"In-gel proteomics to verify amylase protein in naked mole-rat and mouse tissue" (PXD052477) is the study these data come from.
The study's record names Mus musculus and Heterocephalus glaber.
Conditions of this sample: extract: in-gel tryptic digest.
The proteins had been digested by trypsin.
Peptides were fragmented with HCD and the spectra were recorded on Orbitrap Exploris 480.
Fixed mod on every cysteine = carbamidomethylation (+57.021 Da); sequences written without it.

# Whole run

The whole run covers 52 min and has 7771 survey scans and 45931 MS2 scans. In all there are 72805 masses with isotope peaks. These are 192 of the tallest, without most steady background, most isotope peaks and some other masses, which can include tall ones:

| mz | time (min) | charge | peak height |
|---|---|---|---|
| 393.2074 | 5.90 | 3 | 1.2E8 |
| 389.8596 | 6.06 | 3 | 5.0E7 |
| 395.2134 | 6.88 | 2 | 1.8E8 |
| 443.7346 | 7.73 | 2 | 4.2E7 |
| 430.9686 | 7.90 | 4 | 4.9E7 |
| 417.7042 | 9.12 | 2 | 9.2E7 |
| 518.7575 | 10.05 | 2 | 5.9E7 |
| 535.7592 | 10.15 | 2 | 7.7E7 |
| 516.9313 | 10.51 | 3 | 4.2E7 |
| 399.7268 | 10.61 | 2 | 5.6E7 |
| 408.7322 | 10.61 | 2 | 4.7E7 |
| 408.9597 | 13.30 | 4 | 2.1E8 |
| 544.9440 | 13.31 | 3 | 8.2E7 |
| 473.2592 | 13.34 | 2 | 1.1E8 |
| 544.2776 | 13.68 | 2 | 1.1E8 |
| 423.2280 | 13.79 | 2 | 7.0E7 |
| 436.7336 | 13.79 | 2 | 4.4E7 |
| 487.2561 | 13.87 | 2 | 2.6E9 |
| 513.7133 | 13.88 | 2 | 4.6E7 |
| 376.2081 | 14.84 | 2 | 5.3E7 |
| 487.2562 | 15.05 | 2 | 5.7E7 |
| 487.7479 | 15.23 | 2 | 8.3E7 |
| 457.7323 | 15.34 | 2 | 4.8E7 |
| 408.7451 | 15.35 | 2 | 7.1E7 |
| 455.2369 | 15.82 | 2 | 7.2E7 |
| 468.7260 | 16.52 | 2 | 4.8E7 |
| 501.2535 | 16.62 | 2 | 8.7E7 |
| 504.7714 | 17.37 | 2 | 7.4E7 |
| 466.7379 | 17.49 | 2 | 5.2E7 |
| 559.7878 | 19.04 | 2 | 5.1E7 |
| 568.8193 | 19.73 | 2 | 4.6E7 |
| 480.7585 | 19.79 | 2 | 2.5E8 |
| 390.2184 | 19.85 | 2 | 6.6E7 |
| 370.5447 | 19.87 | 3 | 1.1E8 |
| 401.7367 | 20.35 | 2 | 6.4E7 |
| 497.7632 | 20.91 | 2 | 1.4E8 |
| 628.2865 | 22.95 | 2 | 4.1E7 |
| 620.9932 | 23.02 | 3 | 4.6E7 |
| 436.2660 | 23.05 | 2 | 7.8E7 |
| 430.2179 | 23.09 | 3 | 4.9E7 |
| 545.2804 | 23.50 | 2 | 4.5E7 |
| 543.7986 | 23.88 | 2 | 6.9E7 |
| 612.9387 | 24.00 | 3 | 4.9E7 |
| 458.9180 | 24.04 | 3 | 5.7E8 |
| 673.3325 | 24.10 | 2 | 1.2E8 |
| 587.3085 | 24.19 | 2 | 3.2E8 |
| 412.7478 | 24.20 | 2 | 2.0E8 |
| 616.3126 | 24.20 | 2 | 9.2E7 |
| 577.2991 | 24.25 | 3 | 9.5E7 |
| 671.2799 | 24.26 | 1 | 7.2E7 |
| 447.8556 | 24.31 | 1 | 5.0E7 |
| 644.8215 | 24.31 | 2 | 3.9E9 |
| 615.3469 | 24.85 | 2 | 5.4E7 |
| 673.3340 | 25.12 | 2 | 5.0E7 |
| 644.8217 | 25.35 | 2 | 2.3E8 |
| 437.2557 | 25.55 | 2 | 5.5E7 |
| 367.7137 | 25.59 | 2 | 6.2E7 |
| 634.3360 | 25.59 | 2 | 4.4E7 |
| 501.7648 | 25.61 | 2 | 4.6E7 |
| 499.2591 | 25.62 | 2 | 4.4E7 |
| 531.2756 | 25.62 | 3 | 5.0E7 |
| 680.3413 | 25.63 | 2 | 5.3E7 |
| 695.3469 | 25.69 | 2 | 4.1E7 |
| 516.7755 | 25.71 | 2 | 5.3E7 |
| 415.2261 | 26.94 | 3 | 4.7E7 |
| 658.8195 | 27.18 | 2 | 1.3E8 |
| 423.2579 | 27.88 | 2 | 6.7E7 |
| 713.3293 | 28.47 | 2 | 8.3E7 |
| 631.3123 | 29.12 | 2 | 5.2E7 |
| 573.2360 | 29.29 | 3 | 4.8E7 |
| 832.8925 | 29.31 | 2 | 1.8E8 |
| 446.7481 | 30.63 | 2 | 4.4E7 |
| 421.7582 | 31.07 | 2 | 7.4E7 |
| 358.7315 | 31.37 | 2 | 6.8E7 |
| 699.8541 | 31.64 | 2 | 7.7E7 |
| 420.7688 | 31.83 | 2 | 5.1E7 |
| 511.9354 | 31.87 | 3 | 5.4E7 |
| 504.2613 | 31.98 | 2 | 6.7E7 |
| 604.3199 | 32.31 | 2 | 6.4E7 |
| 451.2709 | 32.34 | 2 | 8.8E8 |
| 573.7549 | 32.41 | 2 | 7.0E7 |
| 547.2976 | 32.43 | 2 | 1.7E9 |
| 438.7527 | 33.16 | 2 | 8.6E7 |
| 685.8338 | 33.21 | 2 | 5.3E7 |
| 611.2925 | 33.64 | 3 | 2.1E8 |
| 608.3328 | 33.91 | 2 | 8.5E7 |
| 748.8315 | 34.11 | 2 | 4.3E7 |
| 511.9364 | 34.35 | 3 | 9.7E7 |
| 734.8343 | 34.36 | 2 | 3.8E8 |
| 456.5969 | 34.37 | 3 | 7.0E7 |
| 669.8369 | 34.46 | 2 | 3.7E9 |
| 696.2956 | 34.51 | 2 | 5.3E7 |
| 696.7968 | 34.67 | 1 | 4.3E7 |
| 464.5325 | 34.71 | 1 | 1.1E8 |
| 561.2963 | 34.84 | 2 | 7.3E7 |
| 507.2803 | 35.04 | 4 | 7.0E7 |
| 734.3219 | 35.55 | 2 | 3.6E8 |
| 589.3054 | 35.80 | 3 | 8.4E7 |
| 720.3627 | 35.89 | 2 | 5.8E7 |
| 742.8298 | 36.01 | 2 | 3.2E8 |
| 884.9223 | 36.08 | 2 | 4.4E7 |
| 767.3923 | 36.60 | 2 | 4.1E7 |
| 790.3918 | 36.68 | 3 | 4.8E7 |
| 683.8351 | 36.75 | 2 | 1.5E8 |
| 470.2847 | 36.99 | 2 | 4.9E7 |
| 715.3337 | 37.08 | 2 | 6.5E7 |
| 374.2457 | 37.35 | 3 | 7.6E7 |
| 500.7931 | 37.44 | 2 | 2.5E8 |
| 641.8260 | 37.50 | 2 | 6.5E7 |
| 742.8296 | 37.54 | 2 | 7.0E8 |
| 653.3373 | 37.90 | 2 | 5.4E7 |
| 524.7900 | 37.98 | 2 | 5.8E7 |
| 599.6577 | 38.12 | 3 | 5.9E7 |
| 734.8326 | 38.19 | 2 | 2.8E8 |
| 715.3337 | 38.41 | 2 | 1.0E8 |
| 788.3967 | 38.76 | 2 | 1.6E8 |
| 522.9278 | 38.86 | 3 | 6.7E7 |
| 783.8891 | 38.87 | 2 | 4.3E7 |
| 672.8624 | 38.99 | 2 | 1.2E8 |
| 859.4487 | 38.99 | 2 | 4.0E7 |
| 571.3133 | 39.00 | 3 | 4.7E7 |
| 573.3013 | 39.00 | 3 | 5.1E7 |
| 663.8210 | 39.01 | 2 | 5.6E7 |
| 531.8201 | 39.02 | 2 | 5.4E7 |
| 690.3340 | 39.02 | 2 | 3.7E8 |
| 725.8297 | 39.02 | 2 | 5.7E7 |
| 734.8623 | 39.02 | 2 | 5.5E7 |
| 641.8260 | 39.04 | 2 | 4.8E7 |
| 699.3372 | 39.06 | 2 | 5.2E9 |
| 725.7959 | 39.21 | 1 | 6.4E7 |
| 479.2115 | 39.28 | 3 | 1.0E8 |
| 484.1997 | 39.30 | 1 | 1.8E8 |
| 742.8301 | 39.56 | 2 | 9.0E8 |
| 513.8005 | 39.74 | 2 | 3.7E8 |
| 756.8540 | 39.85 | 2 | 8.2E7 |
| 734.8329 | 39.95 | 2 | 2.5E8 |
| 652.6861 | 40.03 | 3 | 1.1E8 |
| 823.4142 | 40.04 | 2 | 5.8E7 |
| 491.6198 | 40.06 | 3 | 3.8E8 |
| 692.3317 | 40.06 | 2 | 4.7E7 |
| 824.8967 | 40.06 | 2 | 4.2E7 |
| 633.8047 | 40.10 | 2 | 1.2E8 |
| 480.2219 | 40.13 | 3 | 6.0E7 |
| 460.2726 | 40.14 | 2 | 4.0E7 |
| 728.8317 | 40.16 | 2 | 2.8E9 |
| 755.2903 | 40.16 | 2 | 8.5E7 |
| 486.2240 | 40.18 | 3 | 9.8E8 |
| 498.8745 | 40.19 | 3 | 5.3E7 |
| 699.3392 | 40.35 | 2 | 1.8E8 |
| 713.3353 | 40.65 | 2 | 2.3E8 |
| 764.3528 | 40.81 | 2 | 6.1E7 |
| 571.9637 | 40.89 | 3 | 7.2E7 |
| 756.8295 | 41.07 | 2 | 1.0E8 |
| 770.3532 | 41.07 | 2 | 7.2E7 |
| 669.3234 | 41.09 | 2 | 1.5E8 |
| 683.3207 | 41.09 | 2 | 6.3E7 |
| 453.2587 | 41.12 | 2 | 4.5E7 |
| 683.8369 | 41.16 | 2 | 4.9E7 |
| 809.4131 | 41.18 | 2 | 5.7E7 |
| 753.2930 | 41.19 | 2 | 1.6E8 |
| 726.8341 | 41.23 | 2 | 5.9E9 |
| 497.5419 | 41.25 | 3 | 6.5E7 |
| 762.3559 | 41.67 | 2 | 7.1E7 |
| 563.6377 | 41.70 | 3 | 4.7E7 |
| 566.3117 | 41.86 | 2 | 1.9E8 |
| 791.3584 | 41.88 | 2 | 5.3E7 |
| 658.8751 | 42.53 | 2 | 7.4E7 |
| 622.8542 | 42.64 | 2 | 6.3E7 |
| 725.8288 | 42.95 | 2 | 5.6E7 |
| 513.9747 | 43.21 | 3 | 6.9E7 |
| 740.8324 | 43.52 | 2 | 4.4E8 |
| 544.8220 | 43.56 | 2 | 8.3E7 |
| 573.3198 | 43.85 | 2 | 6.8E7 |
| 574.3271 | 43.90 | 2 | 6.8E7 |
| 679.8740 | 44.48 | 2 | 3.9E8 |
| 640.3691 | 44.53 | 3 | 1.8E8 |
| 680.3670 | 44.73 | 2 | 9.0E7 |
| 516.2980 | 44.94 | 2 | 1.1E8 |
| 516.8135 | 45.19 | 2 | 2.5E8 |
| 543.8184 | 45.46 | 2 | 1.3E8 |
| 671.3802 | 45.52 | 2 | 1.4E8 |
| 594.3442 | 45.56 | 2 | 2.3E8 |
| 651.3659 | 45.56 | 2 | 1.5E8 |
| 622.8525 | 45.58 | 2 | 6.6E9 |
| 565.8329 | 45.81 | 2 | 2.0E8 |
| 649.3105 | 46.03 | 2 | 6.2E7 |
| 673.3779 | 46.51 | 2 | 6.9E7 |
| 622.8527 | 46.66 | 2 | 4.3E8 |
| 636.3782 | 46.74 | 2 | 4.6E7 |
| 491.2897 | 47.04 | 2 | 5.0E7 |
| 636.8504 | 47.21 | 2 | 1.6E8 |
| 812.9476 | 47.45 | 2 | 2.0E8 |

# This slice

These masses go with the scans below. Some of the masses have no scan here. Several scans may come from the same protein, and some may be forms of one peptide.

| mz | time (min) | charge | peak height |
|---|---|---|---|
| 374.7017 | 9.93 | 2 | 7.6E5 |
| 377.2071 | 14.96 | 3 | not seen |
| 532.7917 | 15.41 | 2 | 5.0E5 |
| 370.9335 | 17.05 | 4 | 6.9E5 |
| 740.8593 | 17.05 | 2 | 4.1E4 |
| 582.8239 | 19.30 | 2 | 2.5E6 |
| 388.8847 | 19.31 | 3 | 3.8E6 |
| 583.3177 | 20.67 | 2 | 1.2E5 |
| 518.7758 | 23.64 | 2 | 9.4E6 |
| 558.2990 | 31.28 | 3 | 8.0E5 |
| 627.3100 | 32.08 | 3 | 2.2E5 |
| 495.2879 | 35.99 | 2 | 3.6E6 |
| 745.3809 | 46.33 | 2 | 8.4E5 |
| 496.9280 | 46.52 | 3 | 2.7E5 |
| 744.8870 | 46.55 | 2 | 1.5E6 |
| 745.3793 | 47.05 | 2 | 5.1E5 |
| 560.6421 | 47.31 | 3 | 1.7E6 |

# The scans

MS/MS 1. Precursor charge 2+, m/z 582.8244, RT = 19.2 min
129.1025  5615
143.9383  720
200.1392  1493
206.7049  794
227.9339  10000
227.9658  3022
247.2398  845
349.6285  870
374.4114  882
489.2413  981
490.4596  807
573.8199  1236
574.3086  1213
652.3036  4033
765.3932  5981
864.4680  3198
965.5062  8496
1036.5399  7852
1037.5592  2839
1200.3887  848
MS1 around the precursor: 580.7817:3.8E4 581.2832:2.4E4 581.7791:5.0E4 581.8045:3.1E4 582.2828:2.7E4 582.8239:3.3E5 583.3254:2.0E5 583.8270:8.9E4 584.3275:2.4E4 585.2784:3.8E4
Fragment assignments:
489.2413,y(4)
652.3036,y(5)
765.3932,y(6)
965.5062,y(8)
1036.5399,y(9)
200.1392,b(2)
573.8199,precursor-H2O^2+
574.3086,precursor-NH3^2+
Sequence: KATVLYQGER
Assignment confidence: 0.99
From: Beta-2-glycoprotein 1 (GW7_04199, G5BGY7, Heterocephalus glaber)

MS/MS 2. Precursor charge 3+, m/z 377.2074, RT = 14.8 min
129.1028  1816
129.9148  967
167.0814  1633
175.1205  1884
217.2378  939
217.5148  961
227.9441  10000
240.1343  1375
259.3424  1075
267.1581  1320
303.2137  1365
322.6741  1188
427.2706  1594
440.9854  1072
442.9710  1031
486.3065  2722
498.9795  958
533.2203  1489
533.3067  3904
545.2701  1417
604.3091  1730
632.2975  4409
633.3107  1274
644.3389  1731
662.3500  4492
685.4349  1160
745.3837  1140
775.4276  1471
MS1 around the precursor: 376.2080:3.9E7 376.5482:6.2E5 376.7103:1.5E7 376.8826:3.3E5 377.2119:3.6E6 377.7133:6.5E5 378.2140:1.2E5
Fragment assignments: -
Sequence: none found

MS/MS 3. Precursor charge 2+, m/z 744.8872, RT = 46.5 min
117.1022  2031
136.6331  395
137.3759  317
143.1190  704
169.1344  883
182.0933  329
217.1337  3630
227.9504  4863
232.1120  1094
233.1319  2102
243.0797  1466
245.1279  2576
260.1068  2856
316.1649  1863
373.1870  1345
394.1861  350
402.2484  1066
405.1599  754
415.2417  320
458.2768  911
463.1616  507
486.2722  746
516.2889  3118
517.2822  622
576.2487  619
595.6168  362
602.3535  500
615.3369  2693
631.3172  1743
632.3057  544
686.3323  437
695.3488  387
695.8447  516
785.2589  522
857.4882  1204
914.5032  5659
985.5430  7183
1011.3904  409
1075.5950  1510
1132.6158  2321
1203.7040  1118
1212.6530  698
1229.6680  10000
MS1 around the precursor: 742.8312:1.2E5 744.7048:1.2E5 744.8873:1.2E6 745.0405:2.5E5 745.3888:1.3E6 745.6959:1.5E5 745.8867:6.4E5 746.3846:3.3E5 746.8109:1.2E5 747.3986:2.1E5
Fragment assignments:
402.2484,y(4)
516.2889,y(5)
631.3172,y(6)
857.4882,y(8)
914.5032,y(9)
985.5430,y(10)
1132.6158,y(11)
1229.6680,y(12)
615.3369,y(12)^2+
695.3488,y(13)^2+
260.1068,b(2)
1212.6530,y(12)-NH3
232.1120,a(2)
217.1337,PF-CO internal
245.1279,PF internal
316.1649,PFA internal
373.1870,PFAG internal
405.1599,CPF internal
486.2722,PFAGI internal
695.8447,y(13)^2+ isotope
Sequence: VCPFAGILDNGAVR
Assignment confidence: 0.99
From: Beta-2-glycoprotein 1 (GW7_04199, G5BGY7, Heterocephalus glaber)

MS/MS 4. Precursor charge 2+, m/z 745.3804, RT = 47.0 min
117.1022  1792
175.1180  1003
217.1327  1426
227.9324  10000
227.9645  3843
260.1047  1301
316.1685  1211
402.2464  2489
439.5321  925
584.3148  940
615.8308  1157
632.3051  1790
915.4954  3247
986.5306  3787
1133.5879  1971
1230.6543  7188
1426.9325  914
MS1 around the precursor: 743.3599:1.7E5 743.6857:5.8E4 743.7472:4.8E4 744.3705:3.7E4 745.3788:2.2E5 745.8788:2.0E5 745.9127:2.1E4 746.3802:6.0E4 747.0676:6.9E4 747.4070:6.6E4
Relative to scan 3, the neutral mass is about 0.99 Da heavier. Recurring here: scan 3's b(2) and y(4). Moved by the same mass: scan 3's y(6) to 632.3051, y(9) to 915.4954, y(10) to 986.5306, y(11) to 1133.5879, y(12) to 1230.6543.
Fragment assignments:
175.1180,y(1)
402.2464,y(4)
632.3051,y(6)
915.4954,y(9)
986.5306,y(10)
1133.5879,y(11)
1230.6543,y(12)
615.8308,y(12)^2+
260.1047,b(2)
316.1685,PFA internal
Sequence: VCPFAGILDN[Deamidated]GAVR
Assignment confidence: 0.98
From: Beta-2-glycoprotein 1 (GW7_04199, G5BGY7, Heterocephalus glaber)

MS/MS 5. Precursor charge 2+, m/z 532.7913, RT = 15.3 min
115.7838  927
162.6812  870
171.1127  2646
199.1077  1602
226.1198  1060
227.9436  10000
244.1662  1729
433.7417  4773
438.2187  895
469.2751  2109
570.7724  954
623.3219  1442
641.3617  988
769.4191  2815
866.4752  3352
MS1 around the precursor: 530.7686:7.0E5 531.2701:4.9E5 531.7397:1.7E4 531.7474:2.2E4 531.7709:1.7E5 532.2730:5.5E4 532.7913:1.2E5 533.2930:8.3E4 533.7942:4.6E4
Fragment assignments:
244.1662,y(2)
469.2751,y(4)
641.3617,y(6)
769.4191,y(8)
866.4752,y(9)
433.7417,y(9)^2+
199.1077,b(2)
171.1127,a(2)
226.1198,PQ internal
Sequence: PTPGAATPQPK
Assignment confidence: 0.99
From: Tyrosine 3-monooxygenase (Th, A0AAX6PH44, Heterocephalus glaber)

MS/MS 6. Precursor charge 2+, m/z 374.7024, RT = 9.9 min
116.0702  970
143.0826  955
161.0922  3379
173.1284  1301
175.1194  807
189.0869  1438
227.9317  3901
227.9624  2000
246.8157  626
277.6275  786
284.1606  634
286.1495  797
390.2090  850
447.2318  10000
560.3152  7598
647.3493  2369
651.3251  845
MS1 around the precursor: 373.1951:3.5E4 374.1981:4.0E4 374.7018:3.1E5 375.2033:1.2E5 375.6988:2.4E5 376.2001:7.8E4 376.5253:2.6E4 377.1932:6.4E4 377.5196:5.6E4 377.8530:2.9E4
Fragment assignments:
175.1194,y(1)
390.2090,y(3)
447.2318,y(4)
560.3152,y(5)
647.3493,y(6)
189.0869,b(2)
286.1495,y(2)-NH3
284.1606,b(3)-H2O
161.0922,a(2)
Sequence: TSLGSQR
Assignment confidence: 0.99
From: Coiled-coil domain-containing protein 141 (GW7_14241, G5BIR6, Heterocephalus glaber)

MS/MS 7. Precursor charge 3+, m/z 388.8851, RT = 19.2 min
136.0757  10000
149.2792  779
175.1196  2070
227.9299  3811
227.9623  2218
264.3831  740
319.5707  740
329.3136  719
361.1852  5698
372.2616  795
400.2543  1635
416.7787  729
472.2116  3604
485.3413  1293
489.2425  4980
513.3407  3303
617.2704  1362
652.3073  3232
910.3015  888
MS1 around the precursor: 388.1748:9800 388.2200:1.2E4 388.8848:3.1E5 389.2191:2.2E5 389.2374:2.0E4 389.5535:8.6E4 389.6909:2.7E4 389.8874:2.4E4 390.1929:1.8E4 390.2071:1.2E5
Fragment assignments:
175.1196,y(1)
361.1852,y(3)
489.2425,y(4)
652.3073,y(5)
400.2543,b(4)
513.3407,b(5)
472.2116,y(4)-NH3
372.2616,a(4)
136.0757,Imm-Y
Sequence: KATVLYQGER
Assignment confidence: 0.99
From: Beta-2-glycoprotein 1 (GW7_04199, G5BGY7, Heterocephalus glaber)

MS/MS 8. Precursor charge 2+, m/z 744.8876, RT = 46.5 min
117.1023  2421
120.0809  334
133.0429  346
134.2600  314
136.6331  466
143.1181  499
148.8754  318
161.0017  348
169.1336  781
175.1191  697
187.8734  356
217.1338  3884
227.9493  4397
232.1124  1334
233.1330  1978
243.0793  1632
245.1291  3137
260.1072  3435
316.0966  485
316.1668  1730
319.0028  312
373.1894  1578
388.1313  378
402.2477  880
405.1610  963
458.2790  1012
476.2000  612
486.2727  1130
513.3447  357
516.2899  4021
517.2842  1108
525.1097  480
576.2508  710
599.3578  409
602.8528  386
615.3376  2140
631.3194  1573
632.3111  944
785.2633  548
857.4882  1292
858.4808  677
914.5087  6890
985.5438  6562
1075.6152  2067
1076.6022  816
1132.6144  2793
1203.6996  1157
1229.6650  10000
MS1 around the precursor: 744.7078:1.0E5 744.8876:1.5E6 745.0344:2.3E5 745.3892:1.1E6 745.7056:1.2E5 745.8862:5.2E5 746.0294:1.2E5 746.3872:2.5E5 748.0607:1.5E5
The same precursor as scan 3 and at about the same time. Shared peaks include that scan's y(5), y(6), y(8), y(9), y(10), y(11), y(12) and y(12)^2+.
Fragment assignments:
175.1191,y(1)
402.2477,y(4)
516.2899,y(5)
631.3194,y(6)
857.4882,y(8)
914.5087,y(9)
985.5438,y(10)
1132.6144,y(11)
1229.6650,y(12)
615.3376,y(12)^2+
260.1072,b(2)
232.1124,a(2)
217.1338,PF-CO internal
245.1291,PF internal
316.1668,PFA internal
373.1894,PFAG internal
405.1610,CPF internal
476.2000,CPFA internal
486.2727,PFAGI internal
599.3578,PFAGIL internal
120.0809,Imm-F
133.0429,Imm-C(cam)
Sequence: VCPFAGILDNGAVR
Assignment confidence: 0.99
From: Beta-2-glycoprotein 1 (GW7_04199, G5BGY7, Heterocephalus glaber)

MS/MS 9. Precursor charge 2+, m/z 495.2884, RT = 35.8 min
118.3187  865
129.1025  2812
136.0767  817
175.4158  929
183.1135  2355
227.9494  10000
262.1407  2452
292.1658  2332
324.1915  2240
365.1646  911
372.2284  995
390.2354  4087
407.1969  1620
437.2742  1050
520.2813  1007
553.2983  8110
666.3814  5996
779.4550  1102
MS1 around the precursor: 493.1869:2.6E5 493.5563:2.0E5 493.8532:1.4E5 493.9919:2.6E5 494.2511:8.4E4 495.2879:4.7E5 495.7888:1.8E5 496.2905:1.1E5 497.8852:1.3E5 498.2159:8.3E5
Fragment assignments:
262.1407,y(2)
390.2354,y(3)
553.2983,y(4)
666.3814,y(5)
779.4550,y(6)
324.1915,b(3)
437.2742,b(4)
129.1025,y(1)-H2O
372.2284,y(3)-H2O
183.1135,a(2)
292.1658,YK internal
136.0767,Imm-Y
Sequence: [Gln->pyro-Glu]-QVLLYKDK
Assignment confidence: 0.99
From: Beta-2-glycoprotein 1 (GW7_04199, G5BGY7, Heterocephalus glaber)

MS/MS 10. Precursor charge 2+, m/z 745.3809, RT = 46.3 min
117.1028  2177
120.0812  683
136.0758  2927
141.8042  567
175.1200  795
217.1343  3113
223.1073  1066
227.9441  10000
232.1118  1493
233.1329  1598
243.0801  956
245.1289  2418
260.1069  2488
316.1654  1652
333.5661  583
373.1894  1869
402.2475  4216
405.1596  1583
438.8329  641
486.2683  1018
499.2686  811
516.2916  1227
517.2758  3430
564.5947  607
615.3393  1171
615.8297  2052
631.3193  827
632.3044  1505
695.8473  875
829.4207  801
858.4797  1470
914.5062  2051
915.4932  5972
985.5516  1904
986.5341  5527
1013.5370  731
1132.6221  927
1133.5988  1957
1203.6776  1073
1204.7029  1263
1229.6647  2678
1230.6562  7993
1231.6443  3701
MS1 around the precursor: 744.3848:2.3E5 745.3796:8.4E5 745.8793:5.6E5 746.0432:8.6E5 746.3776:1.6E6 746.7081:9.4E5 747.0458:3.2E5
Same precursor as scan 4. Recurring here: scan 4's y(1), y(4), y(6), y(9), y(10), y(11), y(12) and y(12)^2+.
Fragment assignments:
175.1200,y(1)
402.2475,y(4)
517.2758,y(5)
632.3044,y(6)
858.4797,y(8)
915.4932,y(9)
986.5341,y(10)
1133.5988,y(11)
1230.6562,y(12)
615.8297,y(12)^2+
695.8473,y(13)^2+
260.1069,b(2)
232.1118,a(2)
217.1343,PF-CO internal
245.1289,PF internal
316.1654,PFA internal
373.1894,PFAG internal
405.1596,CPF internal
120.0812,Imm-F
Sequence: VCPFAGILDN[Deamidated]GAVR
Assignment confidence: 0.98
From: Beta-2-glycoprotein 1 (GW7_04199, G5BGY7, Heterocephalus glaber)

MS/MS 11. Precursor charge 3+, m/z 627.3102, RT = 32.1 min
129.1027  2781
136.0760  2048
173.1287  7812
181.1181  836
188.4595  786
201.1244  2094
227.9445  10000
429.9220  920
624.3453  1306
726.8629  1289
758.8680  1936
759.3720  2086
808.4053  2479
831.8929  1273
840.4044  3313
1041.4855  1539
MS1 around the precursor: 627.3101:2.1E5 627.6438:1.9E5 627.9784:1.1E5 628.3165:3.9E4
Fragment assignments:
624.3453,y(5)
1041.4855,y(9)
758.8680,y(13)^2+
840.4044,y(14)^2+
201.1244,b(2)
129.1027,y(1)-H2O
808.4053,y(14)-CH4SO^2+
831.8929,y(14)-NH3^2+
173.1287,a(2)
136.0760,Imm-Y
759.3720,y(13)^2+ isotope
Sequence: SLYSM[Oxidation]IKNDTSGEYKK
Assignment confidence: 0.90
From: Annexin (ANXA6, A0A0P6J9X9, Heterocephalus glaber)

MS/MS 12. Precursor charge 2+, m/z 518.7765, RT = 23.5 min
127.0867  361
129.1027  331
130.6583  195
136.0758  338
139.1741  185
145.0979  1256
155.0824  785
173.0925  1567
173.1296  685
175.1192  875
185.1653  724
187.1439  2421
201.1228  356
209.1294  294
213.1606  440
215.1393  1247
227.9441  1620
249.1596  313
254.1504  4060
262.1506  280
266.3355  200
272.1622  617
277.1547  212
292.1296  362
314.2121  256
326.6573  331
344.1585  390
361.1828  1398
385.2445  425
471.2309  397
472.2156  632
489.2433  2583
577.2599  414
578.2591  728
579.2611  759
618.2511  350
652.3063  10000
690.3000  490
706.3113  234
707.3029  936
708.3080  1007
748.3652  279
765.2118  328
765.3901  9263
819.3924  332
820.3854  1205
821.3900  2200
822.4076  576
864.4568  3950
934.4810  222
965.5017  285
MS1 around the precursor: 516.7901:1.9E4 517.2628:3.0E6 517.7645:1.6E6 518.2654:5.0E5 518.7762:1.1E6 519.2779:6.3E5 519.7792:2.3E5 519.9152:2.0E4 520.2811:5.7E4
Compared with scan 7, the neutral mass is about 128.10 Da lighter. The peaks in common include scan 7's y(1), y(3), y(4) and y(5). Moved by the same mass: that scan's b(4) to 272.1622 (b(3) here), b(5) to 385.2445 (b(4) here).
Fragment assignments:
175.1192,y(1)
361.1828,y(3)
489.2433,y(4)
652.3063,y(5)
326.6573,y(5)^2+
765.3901,y(6)
864.4568,y(7)
965.5017,y(8)
173.0925,b(2)
272.1622,b(3)
385.2445,b(4)
344.1585,y(3)-NH3
471.2309,y(4)-H2O
472.2156,y(4)-NH3
748.3652,y(6)-NH3
155.0824,b(2)-H2O
254.1504,b(3)-H2O
145.0979,a(2)
173.1296,TV-CO internal
185.1653,VL-CO internal
201.1228,TV internal
213.1606,VL internal
249.1596,LY-CO internal
277.1547,LY internal
292.1296,YQ internal
136.0758,Imm-Y
Sequence: ATVLYQGER
Assignment confidence: 0.99
From: Beta-2-glycoprotein 1 (GW7_04199, G5BGY7, Heterocephalus glaber)

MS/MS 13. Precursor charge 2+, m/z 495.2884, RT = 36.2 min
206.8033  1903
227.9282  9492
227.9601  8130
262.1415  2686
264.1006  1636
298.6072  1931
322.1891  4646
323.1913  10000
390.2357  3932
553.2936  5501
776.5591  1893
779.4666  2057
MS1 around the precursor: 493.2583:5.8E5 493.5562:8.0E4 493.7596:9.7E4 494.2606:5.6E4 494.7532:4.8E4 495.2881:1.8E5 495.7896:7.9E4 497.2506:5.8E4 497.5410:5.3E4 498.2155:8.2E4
The same precursor as scan 9 and at about the same time. The peaks in common include that scan's y(2), y(3), y(4) and y(6).
Fragment assignments:
262.1415,y(2)
390.2357,y(3)
553.2936,y(4)
779.4666,y(6)
Sequence: [Gln->pyro-Glu]-QVLLYKDK
Assignment confidence: 0.99
From: Beta-2-glycoprotein 1 (GW7_04199, G5BGY7, Heterocephalus glaber)

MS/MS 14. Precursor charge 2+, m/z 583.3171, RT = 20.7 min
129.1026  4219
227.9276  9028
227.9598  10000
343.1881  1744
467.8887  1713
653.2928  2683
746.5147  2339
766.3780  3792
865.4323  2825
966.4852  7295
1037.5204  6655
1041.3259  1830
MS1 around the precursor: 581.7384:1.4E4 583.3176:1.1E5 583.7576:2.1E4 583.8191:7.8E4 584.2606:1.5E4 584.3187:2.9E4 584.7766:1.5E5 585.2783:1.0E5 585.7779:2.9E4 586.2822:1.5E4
Compared with scan 1, the neutral mass is about 0.99 Da heavier. Shifted by that mass: scan 1's y(5) to 653.2928, y(6) to 766.3780, y(8) to 966.4852, y(9) to 1037.5204.
Fragment assignments:
653.2928,y(5)
766.3780,y(6)
865.4323,y(7)
966.4852,y(8)
1037.5204,y(9)
Sequence: KATVLYQ[Deamidated]GER
Assignment confidence: 0.90
From: Beta-2-glycoprotein 1 (GW7_04199, G5BGY7, Heterocephalus glaber)

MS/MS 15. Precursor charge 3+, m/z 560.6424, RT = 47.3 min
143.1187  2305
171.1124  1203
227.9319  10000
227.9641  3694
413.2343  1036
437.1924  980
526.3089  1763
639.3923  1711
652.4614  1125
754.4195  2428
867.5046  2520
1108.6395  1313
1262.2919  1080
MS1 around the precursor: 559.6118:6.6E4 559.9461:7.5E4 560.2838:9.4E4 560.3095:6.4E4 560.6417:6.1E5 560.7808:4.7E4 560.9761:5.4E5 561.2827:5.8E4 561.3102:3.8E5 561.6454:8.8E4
Fragment assignments:
526.3089,y(4)
639.3923,y(5)
754.4195,y(6)
867.5046,y(7)
1108.6395,y(10)
171.1124,b(2)
143.1187,a(2)
Sequence: GLGTNEGAIIDIITHR
Assignment confidence: 0.90
From: Annexin (ANXA6, A0A0P6J9X9, Heterocephalus glaber)

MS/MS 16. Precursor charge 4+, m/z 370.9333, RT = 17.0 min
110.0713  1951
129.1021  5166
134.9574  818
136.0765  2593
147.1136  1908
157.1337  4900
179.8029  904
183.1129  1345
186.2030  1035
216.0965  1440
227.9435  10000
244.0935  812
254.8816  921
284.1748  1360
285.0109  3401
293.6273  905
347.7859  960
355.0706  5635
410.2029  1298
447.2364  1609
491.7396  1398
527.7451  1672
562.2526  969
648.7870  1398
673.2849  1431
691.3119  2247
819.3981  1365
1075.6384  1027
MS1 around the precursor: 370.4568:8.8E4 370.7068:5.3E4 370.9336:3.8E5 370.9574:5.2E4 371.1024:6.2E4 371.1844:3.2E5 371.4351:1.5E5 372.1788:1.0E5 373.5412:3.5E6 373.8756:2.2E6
Fragment assignments:
147.1136,y(1)
284.1748,y(2)
447.2364,y(3)
562.2526,y(4)
691.3119,y(5)
819.3981,y(6)
410.2029,y(6)^2+
491.7396,y(7)^2+
648.7870,y(10)^2+
129.1021,y(1)-H2O
673.2849,y(5)-H2O
157.1337,a(2)
216.0965,NE-CO internal
244.0935,NE internal
110.0713,Imm-H
136.0765,Imm-Y
Sequence: AINEAYKEDYHK
Assignment confidence: 0.99
From: Annexin (ANXA6, A0A0P6J9X9, Heterocephalus glaber)

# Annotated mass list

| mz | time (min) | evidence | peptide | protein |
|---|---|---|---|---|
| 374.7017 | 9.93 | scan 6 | TSLGSQR | Coiled-coil domain-containing protein 141 (G5BIR6) |
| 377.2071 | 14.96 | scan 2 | no label | - |
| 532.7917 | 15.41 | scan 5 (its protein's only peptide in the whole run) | PTPGAATPQPK | Tyrosine 3-monooxygenase (A0AAX6PH44) (rests on one peptide) |
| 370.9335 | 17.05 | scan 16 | AINEAYKEDYHK | ANXA6 |
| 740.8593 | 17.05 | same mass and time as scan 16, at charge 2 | AINEAYKEDYHK | ANXA6 |
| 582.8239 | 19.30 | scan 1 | KATVLYQGER | Beta-2-glycoprotein 1 (G5BGY7) |
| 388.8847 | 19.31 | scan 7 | KATVLYQGER | Beta-2-glycoprotein 1 (G5BGY7) |
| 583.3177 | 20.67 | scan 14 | KATVLYQ[Deamidated]GER | Beta-2-glycoprotein 1 (G5BGY7) |
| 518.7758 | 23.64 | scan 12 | ATVLYQGER | Beta-2-glycoprotein 1 (G5BGY7) |
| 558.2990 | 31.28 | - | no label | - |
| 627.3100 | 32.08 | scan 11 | SLYSM[Oxidation]IKNDTSGEYKK | ANXA6 |
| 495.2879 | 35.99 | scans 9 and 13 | [Gln->pyro-Glu]-QVLLYKDK | Beta-2-glycoprotein 1 (G5BGY7) |
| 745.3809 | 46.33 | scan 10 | VCPFAGILDN[Deamidated]GAVR | Beta-2-glycoprotein 1 (G5BGY7) |
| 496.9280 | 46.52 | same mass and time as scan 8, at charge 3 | VCPFAGILDNGAVR | Beta-2-glycoprotein 1 (G5BGY7) |
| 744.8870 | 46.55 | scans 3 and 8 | VCPFAGILDNGAVR | Beta-2-glycoprotein 1 (G5BGY7) |
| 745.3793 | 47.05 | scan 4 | VCPFAGILDN[Deamidated]GAVR | Beta-2-glycoprotein 1 (G5BGY7) |
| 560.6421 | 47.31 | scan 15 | GLGTNEGAIIDIITHR | ANXA6 |

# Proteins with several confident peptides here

- Scans 1, 3, 4, 7, 8, 9, 10, 12, 13 and 14: 4 peptides of Beta-2-glycoprotein 1 (GW7_04199, G5BGY7, Heterocephalus glaber). These scans cover residues 83-96, 343-350 and 391-400 of its 466 residues.
- Scans 11, 15 and 16: 3 peptides of Annexin (ANXA6, A0A0P6J9X9, Heterocephalus glaber). These scans cover residues 300-315, 378-393 and 472-483 of its 673 residues.